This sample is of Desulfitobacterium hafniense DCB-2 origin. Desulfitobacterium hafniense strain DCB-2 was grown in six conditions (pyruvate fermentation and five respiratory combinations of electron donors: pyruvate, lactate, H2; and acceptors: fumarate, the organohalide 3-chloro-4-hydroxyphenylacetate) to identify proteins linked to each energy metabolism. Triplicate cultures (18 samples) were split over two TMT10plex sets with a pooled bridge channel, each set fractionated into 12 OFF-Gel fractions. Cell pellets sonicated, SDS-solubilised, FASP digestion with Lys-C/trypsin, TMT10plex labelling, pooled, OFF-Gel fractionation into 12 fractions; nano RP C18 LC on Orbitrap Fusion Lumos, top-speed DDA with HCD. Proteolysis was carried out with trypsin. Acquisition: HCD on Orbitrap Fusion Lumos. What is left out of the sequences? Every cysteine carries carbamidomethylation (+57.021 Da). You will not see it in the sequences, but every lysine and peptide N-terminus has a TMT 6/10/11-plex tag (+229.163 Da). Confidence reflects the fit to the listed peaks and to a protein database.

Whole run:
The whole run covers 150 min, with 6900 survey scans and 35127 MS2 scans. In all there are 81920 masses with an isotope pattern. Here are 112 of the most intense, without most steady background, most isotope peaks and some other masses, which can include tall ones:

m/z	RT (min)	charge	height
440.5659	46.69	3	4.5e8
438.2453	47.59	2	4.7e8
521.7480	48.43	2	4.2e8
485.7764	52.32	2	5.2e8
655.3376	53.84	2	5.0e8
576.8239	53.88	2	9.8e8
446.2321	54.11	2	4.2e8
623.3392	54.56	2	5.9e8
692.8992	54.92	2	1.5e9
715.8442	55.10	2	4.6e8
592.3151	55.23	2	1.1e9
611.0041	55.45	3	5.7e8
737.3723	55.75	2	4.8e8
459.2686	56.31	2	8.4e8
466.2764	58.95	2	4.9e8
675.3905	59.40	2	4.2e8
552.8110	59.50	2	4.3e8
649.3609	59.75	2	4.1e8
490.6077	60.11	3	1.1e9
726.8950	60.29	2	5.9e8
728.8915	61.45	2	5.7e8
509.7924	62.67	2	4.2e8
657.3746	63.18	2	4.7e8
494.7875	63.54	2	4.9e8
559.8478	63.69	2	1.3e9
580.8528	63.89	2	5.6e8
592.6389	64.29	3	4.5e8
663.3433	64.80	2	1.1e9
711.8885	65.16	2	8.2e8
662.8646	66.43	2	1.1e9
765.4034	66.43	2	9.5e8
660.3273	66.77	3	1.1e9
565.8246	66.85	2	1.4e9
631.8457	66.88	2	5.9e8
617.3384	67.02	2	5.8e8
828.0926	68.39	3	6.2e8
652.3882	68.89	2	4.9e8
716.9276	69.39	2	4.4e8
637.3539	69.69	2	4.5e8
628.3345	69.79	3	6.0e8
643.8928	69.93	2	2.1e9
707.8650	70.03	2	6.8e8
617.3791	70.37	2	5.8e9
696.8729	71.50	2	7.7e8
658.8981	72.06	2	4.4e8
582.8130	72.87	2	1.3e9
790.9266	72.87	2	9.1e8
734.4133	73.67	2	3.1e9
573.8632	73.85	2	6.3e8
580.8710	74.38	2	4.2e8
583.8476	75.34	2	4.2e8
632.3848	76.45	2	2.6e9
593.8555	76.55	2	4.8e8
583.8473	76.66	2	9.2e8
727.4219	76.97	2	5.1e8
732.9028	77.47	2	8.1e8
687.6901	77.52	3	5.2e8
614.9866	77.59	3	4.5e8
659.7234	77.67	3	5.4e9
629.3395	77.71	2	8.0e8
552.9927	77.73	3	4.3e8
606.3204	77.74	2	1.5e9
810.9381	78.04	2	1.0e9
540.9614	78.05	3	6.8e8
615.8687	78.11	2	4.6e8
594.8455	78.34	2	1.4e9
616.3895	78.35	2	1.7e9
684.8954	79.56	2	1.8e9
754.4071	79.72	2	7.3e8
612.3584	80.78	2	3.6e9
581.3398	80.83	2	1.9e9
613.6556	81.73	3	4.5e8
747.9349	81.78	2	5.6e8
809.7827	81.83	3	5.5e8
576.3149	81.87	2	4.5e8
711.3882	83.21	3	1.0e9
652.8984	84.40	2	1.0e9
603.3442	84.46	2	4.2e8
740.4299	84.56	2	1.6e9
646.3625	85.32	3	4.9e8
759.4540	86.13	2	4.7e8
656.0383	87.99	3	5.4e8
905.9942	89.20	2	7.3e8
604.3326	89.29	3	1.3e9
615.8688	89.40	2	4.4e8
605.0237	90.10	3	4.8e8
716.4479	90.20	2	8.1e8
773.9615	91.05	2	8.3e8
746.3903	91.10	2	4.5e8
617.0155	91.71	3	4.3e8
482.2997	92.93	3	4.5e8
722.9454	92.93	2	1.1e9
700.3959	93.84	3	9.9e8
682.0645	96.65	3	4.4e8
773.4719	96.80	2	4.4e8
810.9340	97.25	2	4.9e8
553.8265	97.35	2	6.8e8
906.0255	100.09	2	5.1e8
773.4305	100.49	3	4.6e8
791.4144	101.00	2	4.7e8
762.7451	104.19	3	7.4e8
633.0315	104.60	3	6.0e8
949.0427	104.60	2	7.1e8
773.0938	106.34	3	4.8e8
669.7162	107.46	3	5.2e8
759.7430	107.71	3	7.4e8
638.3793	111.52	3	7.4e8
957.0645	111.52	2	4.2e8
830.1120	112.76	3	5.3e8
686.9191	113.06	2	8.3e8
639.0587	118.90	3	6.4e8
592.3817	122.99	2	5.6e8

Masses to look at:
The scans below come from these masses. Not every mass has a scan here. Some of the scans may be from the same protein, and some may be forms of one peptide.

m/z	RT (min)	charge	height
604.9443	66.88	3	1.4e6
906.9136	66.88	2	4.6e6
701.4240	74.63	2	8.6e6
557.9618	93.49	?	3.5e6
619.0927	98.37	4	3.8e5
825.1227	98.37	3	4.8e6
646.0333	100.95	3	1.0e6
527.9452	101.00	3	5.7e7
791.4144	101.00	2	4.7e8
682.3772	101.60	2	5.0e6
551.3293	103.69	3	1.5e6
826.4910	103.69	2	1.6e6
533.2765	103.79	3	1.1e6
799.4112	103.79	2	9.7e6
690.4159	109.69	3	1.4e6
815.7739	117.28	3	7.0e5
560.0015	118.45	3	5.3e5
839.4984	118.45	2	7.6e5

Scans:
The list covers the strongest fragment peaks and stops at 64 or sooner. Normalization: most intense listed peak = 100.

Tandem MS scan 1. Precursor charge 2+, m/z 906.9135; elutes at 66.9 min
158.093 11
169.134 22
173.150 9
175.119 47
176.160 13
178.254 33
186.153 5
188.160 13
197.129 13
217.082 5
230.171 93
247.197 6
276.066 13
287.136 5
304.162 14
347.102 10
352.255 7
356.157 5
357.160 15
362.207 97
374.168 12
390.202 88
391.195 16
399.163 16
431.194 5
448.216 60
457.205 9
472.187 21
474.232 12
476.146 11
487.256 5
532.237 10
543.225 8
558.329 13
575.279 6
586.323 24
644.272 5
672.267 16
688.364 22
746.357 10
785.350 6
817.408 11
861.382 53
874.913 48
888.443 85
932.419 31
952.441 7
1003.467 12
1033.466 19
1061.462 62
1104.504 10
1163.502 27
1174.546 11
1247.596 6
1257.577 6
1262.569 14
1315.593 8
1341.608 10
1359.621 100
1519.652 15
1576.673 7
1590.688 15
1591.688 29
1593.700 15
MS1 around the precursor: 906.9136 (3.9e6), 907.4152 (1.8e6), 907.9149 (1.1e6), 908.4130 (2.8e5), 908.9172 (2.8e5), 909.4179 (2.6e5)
Labelled peaks:
158.093 → y1-NH3
175.119 → y1
230.171 → whole tag
287.136 → y2-NH3
304.162 → y2
347.102 → internal CDA
357.160 → internal PVC
362.207 → a1
374.168 → y3-NH3
390.202 → b1
391.195 → y3
472.187 → internal PVCD
474.232 → y4-CH4SO
476.146 → internal CDAE
487.256 → b2
543.225 → internal PVCDA
558.329 → a3
575.279 → y5-CH4SO
586.323 → b3
672.267 → internal PVCDAE
688.364 → y6-CH4SO
746.357 → b4
817.408 → y7-CH4SO
861.382 → b5
874.913 → precursor-CH4SO++
888.443 → y8-CH4SO
932.419 → b6
952.441 → y8
1003.467 → y9-CH4SO
1033.466 → a7
1061.462 → b7
1163.502 → y10-CH4SO
1174.546 → b8
1257.577 → b9-H2O
1262.569 → y11-CH4SO
1359.621 → y12-CH4SO
Sequence: CPVCDAELTM[Oxidation]SER, 0.99
Protein: Transcription factor zinc-finger domain-containing protein (Dhaf_1364, B8G2A2)

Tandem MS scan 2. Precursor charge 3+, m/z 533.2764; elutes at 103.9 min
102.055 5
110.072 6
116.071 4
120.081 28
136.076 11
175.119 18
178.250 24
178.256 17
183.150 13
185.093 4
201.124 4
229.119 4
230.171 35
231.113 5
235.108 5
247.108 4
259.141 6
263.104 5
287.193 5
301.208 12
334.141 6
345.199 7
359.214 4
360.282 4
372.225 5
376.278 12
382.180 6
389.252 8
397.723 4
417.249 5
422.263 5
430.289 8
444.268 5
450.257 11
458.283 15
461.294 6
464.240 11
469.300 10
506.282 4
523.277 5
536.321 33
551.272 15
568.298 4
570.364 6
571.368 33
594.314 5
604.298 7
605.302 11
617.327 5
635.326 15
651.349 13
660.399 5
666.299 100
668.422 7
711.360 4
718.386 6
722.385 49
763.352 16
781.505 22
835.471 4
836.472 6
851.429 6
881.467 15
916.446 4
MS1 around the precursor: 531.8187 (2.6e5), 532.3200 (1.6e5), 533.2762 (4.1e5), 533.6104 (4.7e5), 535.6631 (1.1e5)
Labelled peaks:
120.081 → imm(F)
175.119 → y1
230.171 → whole tag
235.108 → internal DF-CO
259.141 → y2-NH3
263.104 → internal DF
301.208 → b1
334.141 → internal ADF
372.225 → y3-NH3
389.252 → y3
464.240 → b2
523.277 → a3
536.321 → y4
551.272 → b3
651.349 → y5
666.299 → b4
722.385 → y6
763.352 → b5
835.471 → y7
Sequence: AM[Dioxidation]SDPIADFLTR, 0.90
Protein: Small ribosomal subunit protein uS8 (rpsH, B8G1Y0)

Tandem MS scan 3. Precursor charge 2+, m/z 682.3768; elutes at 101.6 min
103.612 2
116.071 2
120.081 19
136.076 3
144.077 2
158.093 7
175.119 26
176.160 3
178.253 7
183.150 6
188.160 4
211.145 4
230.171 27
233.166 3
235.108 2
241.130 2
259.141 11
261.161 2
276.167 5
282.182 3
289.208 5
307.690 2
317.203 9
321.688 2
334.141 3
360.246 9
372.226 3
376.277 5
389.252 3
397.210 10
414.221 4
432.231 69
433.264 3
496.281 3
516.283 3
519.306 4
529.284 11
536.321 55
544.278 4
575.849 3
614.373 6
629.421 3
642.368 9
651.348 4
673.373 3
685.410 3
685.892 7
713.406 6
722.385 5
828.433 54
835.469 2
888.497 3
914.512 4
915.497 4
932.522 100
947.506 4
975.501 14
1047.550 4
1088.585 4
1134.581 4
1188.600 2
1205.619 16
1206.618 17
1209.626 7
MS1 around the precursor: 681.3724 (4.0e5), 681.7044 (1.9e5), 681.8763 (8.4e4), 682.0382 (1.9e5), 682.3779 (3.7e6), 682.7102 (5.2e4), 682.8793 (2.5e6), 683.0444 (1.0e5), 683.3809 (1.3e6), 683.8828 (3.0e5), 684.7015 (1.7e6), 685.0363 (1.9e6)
Relative to scan 2, the neutral mass is about 234.07 Da lighter. Shared peaks include that scan's y1, y3, y4, y5, y6 and y7. Shifted by that mass: scan 2's b3 to 317.203 (b1 here), b4 to 432.231 (b2 here), b5 to 529.284 (b3 here).
Labelled peaks:
120.081 → imm(F)
158.093 → y1-NH3
175.119 → y1
183.150 → internal PI-CO
211.145 → internal PI
230.171 → whole tag
233.166 → internal FL-CO
259.141 → y2-NH3
261.161 → internal FL
276.167 → y2
282.182 → internal PIA
289.208 → a1
317.203 → b1
334.141 → internal ADF
372.226 → y3-NH3
389.252 → y3
397.210 → internal DPIA
414.221 → b2-H2O
432.231 → b2
529.284 → b3
536.321 → y4
544.278 → internal PIADF
614.373 → a4
642.368 → b4
651.348 → y5
673.373 → precursor-H2O++
685.410 → a5
713.406 → b5
722.385 → y6
828.433 → b6
835.469 → y7
914.512 → y8-H2O
915.497 → y8-NH3
932.522 → y8
947.506 → a7
975.501 → b7
1047.550 → y9
1088.585 → b8
Sequence: SDPIADFLTR, 0.99
Protein: Small ribosomal subunit protein uS8 (rpsH, B8G1Y0)

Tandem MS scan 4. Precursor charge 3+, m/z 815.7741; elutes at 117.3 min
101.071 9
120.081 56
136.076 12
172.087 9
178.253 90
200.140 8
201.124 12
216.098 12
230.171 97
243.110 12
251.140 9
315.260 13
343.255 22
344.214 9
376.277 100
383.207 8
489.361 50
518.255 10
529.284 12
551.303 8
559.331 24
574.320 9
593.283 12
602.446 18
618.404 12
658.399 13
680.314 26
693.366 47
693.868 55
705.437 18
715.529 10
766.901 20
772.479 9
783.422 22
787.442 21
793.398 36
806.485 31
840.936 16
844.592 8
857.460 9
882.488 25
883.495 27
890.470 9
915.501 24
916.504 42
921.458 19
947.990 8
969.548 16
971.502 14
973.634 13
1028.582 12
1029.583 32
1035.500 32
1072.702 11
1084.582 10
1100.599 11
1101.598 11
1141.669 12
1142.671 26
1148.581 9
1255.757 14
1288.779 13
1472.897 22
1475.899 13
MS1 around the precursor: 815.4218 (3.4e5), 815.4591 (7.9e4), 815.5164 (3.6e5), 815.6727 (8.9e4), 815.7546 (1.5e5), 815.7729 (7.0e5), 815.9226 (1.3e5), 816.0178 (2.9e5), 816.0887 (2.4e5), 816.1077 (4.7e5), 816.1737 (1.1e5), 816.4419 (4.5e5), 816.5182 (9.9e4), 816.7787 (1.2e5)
Labelled peaks:
101.071 → imm(Q)
136.076 → imm(Y)
230.171 → whole tag
344.214 → y4-H2O++
376.277 → y1
489.361 → y2
529.284 → b3-CH4SO
593.283 → b3
618.404 → y3
680.314 → b4
705.437 → y4
793.398 → b5
806.485 → y5
857.460 → b6-CH4SO
883.495 → y13++
921.458 → b6
969.548 → y6
971.502 → b7-CH4SO
1035.500 → b7
1084.582 → b8-CH4SO
1148.581 → b8
Sequence: M[Oxidation]TDSIQNLLSQYTSEIK, 0.99
Protein: DNA polymerase beta domain protein region (Dhaf_4164, B8FTT0)

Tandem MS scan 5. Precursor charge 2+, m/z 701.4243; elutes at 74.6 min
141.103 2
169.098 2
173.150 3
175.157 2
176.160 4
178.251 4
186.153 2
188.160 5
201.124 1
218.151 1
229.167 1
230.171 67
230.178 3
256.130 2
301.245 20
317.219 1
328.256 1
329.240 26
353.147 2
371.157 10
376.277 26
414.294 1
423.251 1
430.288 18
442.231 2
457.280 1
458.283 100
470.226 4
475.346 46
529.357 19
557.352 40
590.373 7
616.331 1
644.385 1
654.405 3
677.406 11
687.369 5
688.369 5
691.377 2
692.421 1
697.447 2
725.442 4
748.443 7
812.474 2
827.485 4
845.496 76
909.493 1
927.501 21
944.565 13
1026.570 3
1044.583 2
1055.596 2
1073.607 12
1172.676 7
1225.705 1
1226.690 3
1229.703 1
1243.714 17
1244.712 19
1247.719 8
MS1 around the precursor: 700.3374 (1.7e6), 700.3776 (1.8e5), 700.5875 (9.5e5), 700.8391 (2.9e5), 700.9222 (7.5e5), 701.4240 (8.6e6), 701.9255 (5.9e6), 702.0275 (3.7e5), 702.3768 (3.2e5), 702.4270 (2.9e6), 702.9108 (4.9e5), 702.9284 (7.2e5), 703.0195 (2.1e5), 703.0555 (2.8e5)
Labelled peaks:
141.103 → internal PA-CO
169.098 → internal PA
230.171 → whole tag
256.130 → internal PAS
301.245 → a1
329.240 → b1
371.157 → internal PASN[Deamidated]
376.277 → y1
423.251 → y6++
430.288 → a2
458.283 → b2
470.226 → internal PASN[Deamidated]V
475.346 → y2
529.357 → a3
557.352 → b3
590.373 → y3
654.405 → b4
677.406 → y4
692.421 → precursor-H2O++
697.447 → a5
725.442 → b5
748.443 → y5
812.474 → b6
827.485 → y6-H2O
845.496 → y6
909.493 → b7-H2O
927.501 → b7
944.565 → y7
1026.570 → b8
1055.596 → y8-H2O
1073.607 → y8
Sequence: VEVPASN[Deamidated]VK, 0.99
Protein: Small ribosomal subunit protein uS8 (rpsH, B8G1Y0)

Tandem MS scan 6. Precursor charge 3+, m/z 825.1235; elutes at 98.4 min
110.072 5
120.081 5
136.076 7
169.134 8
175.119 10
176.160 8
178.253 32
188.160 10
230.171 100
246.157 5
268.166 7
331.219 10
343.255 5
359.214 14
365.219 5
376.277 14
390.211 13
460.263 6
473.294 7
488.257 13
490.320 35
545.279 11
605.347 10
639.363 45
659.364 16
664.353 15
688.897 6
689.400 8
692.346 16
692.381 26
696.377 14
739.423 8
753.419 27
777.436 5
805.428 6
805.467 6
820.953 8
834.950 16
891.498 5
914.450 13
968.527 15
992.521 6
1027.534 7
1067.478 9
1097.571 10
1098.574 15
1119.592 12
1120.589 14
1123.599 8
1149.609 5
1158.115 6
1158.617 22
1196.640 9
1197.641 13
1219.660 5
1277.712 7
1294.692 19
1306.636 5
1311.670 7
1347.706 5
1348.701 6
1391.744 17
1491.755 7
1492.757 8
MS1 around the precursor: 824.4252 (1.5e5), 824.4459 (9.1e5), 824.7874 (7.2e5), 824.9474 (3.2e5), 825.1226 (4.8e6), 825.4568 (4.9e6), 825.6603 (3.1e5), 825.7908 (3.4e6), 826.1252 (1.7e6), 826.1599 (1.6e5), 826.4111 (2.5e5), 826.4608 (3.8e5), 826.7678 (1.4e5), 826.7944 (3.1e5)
Labelled peaks:
120.081 → imm(F)
136.076 → imm(Y)
230.171 → whole tag
331.219 → a1
359.214 → b1
376.277 → y1
460.263 → a2
473.294 → y2-NH3
488.257 → b2
490.320 → y2
545.279 → b3
605.347 → y3
639.363 → b7++
664.353 → a4
688.897 → b8++
689.400 → b8++ iso1
692.346 → b4
692.381 → y4
753.419 → b9++
777.436 → a5
805.428 → b5
805.467 → y5
834.950 → b10++
891.498 → b11++
968.527 → y6
992.521 → b13++
1097.571 → y7
1196.640 → y8
1277.712 → b7
1311.670 → y9
Sequence: EEGFIKDVEYISDNK, 0.99
Protein: Small ribosomal subunit protein uS8 (rpsH, B8G1Y0)

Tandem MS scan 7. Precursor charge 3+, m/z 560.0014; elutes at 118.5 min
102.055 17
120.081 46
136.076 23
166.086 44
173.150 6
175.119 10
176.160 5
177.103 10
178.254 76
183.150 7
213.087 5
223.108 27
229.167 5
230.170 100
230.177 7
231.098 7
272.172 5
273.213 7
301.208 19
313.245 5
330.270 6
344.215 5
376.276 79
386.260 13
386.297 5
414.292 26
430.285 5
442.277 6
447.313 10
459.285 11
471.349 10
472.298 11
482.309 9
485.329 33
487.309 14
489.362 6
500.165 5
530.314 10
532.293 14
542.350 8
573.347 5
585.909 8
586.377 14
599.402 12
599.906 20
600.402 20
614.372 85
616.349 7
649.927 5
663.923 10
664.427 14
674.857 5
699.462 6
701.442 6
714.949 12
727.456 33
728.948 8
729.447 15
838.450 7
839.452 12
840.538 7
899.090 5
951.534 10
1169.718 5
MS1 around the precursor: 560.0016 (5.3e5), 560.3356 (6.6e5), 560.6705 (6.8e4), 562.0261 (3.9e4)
Labelled peaks:
102.055 → imm(E)
120.081 → imm(F)
166.086 → y1
223.108 → y2
230.170 → whole tag
273.213 → a1
301.208 → b1
386.297 → a2
414.292 → b2
485.329 → b3
586.377 → a4
599.402 → b7++
614.372 → b4
616.349 → internal KEE
663.923 → b8++
664.427 → b8++ iso1
699.462 → a5
727.456 → b5
838.450 → y5
840.538 → b6
951.534 → y6
Sequence: AIAEILKEEGF, 0.99
Protein: Small ribosomal subunit protein uS8 (rpsH, B8G1Y0)

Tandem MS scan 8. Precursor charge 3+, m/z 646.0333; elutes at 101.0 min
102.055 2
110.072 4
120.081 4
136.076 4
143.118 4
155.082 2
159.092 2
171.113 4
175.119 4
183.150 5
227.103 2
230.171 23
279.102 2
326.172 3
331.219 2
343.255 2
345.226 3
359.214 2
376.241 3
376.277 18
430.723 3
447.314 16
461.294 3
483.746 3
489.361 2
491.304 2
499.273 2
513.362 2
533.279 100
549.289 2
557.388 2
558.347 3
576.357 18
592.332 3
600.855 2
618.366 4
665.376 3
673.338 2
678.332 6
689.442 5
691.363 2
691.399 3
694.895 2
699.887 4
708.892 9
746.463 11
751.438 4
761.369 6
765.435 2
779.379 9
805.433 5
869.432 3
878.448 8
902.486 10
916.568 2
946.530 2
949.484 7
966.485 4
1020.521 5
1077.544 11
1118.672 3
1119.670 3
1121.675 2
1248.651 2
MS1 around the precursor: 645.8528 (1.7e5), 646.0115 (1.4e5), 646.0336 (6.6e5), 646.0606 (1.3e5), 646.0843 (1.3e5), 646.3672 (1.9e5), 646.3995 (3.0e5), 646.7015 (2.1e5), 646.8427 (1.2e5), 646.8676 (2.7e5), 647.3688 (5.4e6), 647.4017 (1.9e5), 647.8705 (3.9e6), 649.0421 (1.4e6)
Labelled peaks:
102.055 → imm(E)
159.092 → imm(W)
230.171 → whole tag
331.219 → a1
345.226 → y4++
359.214 → b1
376.277 → y1
447.314 → y2
549.289 → b2
558.347 → y3-H2O
576.357 → y3
678.332 → b3
689.442 → y4
746.463 → y5
761.369 → b4-H2O
779.379 → b4
878.448 → b5
916.568 → y7
949.484 → b6
1020.521 → b7
1077.544 → b8
Sequence: EW[Trp->Kynurenin]ETVAAGLGIEAK, 0.90
Protein: Alanine racemase (Dhaf_4842, B8FZ85)

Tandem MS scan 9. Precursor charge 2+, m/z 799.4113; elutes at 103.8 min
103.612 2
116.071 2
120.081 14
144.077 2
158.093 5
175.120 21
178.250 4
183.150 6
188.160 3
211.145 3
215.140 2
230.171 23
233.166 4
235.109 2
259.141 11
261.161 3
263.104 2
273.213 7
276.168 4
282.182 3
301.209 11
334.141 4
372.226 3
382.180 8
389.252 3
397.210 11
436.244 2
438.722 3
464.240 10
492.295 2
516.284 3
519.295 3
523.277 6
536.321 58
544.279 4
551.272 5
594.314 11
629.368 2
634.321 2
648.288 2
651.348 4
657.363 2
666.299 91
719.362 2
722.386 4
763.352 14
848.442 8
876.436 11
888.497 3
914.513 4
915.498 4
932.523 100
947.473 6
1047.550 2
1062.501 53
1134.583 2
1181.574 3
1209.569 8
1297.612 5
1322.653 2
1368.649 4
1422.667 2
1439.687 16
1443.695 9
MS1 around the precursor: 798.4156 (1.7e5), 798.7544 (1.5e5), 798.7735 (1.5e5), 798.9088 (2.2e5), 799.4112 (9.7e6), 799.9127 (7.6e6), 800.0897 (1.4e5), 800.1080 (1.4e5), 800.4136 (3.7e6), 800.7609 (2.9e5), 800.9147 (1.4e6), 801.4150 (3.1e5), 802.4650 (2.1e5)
Same neutral mass as scan 2, in a different charge state and at about the same time. Recurring here: scan 2's b3, b4, b5, y1, y3, y4, y5 and y6.
Labelled peaks:
120.081 → imm(F)
158.093 → y1-NH3
175.120 → y1
183.150 → internal PI-CO
211.145 → internal PI
215.140 → internal LT
230.171 → whole tag
233.166 → internal FL-CO
235.109 → internal DF-CO
259.141 → y2-NH3
261.161 → internal FL
263.104 → internal DF
273.213 → a1
276.168 → y2
282.182 → internal PIA
301.209 → b1
334.141 → internal ADF
372.226 → y3-NH3
389.252 → y3
397.210 → internal DPIA
436.244 → a2
464.240 → b2
519.295 → y4-NH3
523.277 → a3
536.321 → y4
544.279 → internal PIADF
551.272 → b3
634.321 → y5-NH3
648.288 → b4-H2O
651.348 → y5
657.363 → internal PIADFL
666.299 → b4
722.386 → y6
763.352 → b5
848.442 → a6
876.436 → b6
914.513 → y8-H2O
915.498 → y8-NH3
932.523 → y8
947.473 → b7
1047.550 → y9
1062.501 → b8
1134.583 → y10
1181.574 → a9
1209.569 → b9
1297.612 → y11
1322.653 → b10
Sequence: AM[Dioxidation]SDPIADFLTR, 0.90
Protein: Small ribosomal subunit protein uS8 (rpsH, B8G1Y0)

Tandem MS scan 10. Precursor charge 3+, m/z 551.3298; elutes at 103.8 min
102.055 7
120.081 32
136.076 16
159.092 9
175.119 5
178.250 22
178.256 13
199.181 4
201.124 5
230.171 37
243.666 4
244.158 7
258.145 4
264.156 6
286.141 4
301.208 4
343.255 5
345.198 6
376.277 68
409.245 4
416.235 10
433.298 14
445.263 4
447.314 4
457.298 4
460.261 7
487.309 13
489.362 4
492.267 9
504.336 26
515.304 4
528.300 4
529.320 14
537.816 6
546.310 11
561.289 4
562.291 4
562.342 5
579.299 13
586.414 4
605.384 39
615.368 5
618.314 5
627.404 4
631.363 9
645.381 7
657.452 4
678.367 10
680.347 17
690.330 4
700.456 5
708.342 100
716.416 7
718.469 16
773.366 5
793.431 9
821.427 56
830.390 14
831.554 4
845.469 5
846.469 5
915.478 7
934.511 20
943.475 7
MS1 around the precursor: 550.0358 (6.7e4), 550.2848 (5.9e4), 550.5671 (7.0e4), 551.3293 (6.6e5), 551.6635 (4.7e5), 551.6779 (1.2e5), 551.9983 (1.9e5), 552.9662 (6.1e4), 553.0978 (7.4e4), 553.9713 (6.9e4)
Labelled peaks:
102.055 → imm(E)
120.081 → imm(F)
230.171 → whole tag
244.158 → y2-NH3++
345.198 → b1
376.277 → y1
487.309 → y2-NH3
492.267 → b2
504.336 → y2
561.289 → b3-H2O
579.299 → b3
605.384 → y3
680.347 → a4
690.330 → b4-H2O
700.456 → y4-H2O
708.342 → b4
718.469 → y4
793.431 → a5
821.427 → b5
831.554 → y5
934.511 → b6
Sequence: DFSEILLTQK, 0.99
Protein: Peptidase C26 (Dhaf_1349, B8G287)

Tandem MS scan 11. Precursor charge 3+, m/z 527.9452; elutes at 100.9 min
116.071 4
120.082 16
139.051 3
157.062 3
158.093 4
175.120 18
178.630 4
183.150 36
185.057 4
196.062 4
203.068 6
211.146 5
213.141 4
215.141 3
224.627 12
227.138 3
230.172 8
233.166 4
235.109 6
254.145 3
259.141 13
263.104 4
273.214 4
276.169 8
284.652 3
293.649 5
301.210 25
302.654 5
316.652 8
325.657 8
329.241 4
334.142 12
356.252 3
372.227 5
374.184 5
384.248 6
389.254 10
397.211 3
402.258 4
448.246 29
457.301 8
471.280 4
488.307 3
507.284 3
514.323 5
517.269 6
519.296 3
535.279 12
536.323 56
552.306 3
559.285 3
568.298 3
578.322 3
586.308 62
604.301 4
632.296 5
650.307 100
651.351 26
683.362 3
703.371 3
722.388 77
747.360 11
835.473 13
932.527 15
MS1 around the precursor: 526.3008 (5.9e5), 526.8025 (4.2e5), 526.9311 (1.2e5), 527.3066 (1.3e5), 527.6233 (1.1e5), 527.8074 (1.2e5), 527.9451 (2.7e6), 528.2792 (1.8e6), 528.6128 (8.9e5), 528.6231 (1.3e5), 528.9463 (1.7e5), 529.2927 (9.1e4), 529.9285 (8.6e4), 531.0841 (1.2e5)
Compared with scan 2, the neutral mass is about 15.99 Da lighter. Shared peaks include that scan's b1, y1, y3, y4, y5, y6 and y7. Shifted by that mass: scan 2's b2 to 448.246, b3 to 535.279, b4 to 650.307, b5 to 747.360.
Labelled peaks:
120.082 → imm(F)
158.093 → y1-NH3
175.120 → y1
183.150 → internal PI-CO
185.057 → internal SD-H2O
203.068 → internal SD
211.146 → internal PI
215.141 → internal LT
230.172 → whole tag
235.109 → internal DF-CO
259.141 → y2-NH3
263.104 → internal DF
273.214 → a1
276.169 → y2
301.210 → b1
334.142 → internal ADF
372.227 → y3-NH3
384.248 → b2-CH4SO
389.254 → y3
397.211 → internal DPIA
448.246 → b2
471.280 → b3-CH4SO
507.284 → a3
517.269 → b3-H2O
519.296 → y4-NH3
535.279 → b3
536.323 → y4
559.285 → y10-NH3++
586.308 → b4-CH4SO
632.296 → b4-H2O
650.307 → b4
651.351 → y5
683.362 → b5-CH4SO
722.388 → y6
747.360 → b5
835.473 → y7
932.527 → y8
Sequence: AM[Oxidation]SDPIADFLTR, 0.99
Protein: Small ribosomal subunit protein uS8 (rpsH, B8G1Y0)

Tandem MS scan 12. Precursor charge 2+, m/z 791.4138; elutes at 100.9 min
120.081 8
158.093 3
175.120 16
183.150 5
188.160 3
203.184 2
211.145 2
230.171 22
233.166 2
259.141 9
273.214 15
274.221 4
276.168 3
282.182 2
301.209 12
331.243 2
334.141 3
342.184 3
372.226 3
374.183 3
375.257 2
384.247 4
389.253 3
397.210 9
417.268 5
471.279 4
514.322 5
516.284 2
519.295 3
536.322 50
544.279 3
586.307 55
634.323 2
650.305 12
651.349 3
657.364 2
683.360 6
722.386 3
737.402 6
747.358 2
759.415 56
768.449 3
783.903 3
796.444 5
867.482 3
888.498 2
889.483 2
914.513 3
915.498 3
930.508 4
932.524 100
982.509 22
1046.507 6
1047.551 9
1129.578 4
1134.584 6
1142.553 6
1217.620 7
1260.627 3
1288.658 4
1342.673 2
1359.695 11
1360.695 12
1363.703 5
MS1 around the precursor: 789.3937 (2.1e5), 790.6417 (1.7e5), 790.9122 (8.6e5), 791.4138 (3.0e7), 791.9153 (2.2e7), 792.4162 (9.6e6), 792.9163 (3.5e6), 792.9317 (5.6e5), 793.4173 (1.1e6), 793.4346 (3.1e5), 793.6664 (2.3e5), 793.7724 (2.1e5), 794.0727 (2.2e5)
The same neutral mass as scan 11, at another charge and at about the same time. The peaks in common include that scan's b5, y1, y2, y3, y4, y5, y6 and y8.
Labelled peaks:
120.081 → imm(F)
158.093 → y1-NH3
175.120 → y1
183.150 → internal PI-CO
211.145 → internal PI
230.171 → whole tag
259.141 → y2-NH3
273.214 → a1
276.168 → y2
282.182 → internal PIA
301.209 → b1
334.141 → internal ADF
372.226 → y3-NH3
384.247 → b2-CH4SO
389.253 → y3
397.210 → internal DPIA
471.279 → b3-CH4SO
519.295 → y4-NH3
536.322 → y4
544.279 → internal PIADF
586.307 → b4-CH4SO
634.323 → y5-NH3
650.305 → b4
651.349 → y5
657.364 → internal PIADFL
683.360 → b5-CH4SO
722.386 → y6
747.358 → b5
759.415 → precursor-CH4SO++
796.444 → b6-CH4SO
867.482 → b7-CH4SO
914.513 → y8-H2O
915.498 → y8-NH3
932.524 → y8
982.509 → b8-CH4SO
1046.507 → b8
1047.551 → y9
1129.578 → b9-CH4SO
1134.584 → y10
1217.620 → y11-CH4SO
1288.658 → b10-H2O
Sequence: AM[Oxidation]SDPIADFLTR, 0.99
Protein: Small ribosomal subunit protein uS8 (rpsH, B8G1Y0)

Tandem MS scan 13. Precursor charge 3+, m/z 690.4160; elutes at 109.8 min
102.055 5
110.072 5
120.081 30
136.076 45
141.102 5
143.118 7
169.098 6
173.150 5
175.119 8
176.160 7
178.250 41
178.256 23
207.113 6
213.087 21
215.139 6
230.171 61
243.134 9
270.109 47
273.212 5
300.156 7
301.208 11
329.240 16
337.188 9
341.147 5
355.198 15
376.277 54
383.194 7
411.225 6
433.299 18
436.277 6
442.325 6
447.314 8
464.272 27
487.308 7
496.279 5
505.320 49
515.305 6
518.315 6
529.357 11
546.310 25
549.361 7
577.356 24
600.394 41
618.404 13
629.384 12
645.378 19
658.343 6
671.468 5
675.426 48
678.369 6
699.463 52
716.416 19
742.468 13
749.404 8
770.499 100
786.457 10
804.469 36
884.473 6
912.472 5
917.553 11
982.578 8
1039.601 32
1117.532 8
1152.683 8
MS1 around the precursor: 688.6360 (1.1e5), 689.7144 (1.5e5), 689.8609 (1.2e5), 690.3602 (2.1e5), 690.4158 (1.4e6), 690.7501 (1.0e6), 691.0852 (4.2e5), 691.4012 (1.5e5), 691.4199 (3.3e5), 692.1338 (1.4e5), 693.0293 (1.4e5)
Labelled peaks:
102.055 → imm(E)
141.102 → internal AP-CO
169.098 → internal AP
213.087 → internal PD
215.139 → internal IE-CO
230.171 → whole tag
243.134 → internal IE
270.109 → internal PDG
300.156 → internal IEG
329.240 → b1
341.147 → internal APDG
376.277 → y1
383.194 → internal VAPD
442.325 → b2
487.308 → y2-H2O
496.279 → internal PDGII
505.320 → y2
529.357 → b3
600.394 → b4
618.404 → y3
671.468 → a5
675.426 → y4
699.463 → b5
770.499 → b6
786.457 → y5-H2O
804.469 → y5
917.553 → y6
982.578 → b8
1039.601 → b9
1152.683 → b10
Sequence: VISAVAPDGIIEGIEK, 0.99
Protein: Peptidase C26 (Dhaf_1349, B8G287)

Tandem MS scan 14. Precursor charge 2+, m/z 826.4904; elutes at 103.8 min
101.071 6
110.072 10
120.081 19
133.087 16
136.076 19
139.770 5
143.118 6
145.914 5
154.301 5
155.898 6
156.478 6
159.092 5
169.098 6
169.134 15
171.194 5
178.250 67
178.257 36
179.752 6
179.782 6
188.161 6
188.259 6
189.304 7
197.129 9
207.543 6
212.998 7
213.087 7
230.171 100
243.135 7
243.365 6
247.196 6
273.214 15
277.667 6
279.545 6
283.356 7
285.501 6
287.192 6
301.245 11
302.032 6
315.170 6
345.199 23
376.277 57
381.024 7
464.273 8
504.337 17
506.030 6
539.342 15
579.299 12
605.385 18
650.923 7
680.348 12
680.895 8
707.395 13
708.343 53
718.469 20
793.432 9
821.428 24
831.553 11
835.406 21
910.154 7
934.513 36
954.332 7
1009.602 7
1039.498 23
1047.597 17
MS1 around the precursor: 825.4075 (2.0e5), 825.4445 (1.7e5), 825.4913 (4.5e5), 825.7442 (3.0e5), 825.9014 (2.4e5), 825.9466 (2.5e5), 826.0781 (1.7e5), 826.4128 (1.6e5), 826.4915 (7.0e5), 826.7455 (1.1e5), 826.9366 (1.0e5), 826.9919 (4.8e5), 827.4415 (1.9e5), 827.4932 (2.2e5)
Same neutral mass as scan 10, in a different charge state and at about the same time. Recurring here: scan 10's b4, b5, b6, y1, y2, y3, y4 and y5.
Labelled peaks:
101.071 → imm(Q)
120.081 → imm(F)
230.171 → whole tag
345.199 → b1
376.277 → y1
464.273 → a2
504.337 → y2
579.299 → b3
605.385 → y3
680.348 → a4
708.343 → b4
718.469 → y4
793.432 → a5
821.428 → b5
831.553 → y5
934.513 → b6
1047.597 → b7
Sequence: DFSEILLTQK, 0.99
Protein: Peptidase C26 (Dhaf_1349, B8G287)

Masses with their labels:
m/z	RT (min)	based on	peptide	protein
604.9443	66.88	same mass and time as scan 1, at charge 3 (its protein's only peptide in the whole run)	CPVCDAELTM[Oxidation]SER	Transcription factor zinc-finger domain-containing protein (B8G2A2) (rests on one peptide)
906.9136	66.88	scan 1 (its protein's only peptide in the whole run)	CPVCDAELTM[Oxidation]SER	Transcription factor zinc-finger domain-containing protein (B8G2A2) (rests on one peptide)
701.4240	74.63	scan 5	VEVPASN[Deamidated]VK	rpsH
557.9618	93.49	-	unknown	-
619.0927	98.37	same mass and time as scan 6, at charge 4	EEGFIKDVEYISDNK	rpsH
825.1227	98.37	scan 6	EEGFIKDVEYISDNK	rpsH
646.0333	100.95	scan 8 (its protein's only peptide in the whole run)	EW[Trp->Kynurenin]ETVAAGLGIEAK	Alanine racemase (B8FZ85) (rests on one peptide)
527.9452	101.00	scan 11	AM[Oxidation]SDPIADFLTR	rpsH
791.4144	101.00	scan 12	AM[Oxidation]SDPIADFLTR	rpsH
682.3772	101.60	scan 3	SDPIADFLTR	rpsH
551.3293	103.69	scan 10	DFSEILLTQK	Peptidase C26 (B8G287)
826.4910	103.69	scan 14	DFSEILLTQK	Peptidase C26 (B8G287)
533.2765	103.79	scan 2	AM[Dioxidation]SDPIADFLTR	rpsH
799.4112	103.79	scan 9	AM[Dioxidation]SDPIADFLTR	rpsH
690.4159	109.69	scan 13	VISAVAPDGIIEGIEK	Peptidase C26 (B8G287)
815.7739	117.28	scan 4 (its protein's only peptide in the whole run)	M[Oxidation]TDSIQNLLSQYTSEIK	DNA polymerase beta domain protein region (B8FTT0) (rests on one peptide)
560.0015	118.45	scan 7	AIAEILKEEGF	rpsH
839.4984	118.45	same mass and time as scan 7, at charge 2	AIAEILKEEGF	rpsH

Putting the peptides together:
- Scans 2, 3, 5, 6, 7, 9, 11 and 12: 5 peptides of Small ribosomal subunit protein uS8 (rpsH, B8G1Y0). These scans cover residues 2-13, 25-33 and 35-56 of its 132 residues.
- Scans 10, 13 and 14: 2 peptides of Peptidase C26 (Dhaf_1349, B8G287). These scans cover residues 88-97 and 184-199 of its 240 residues.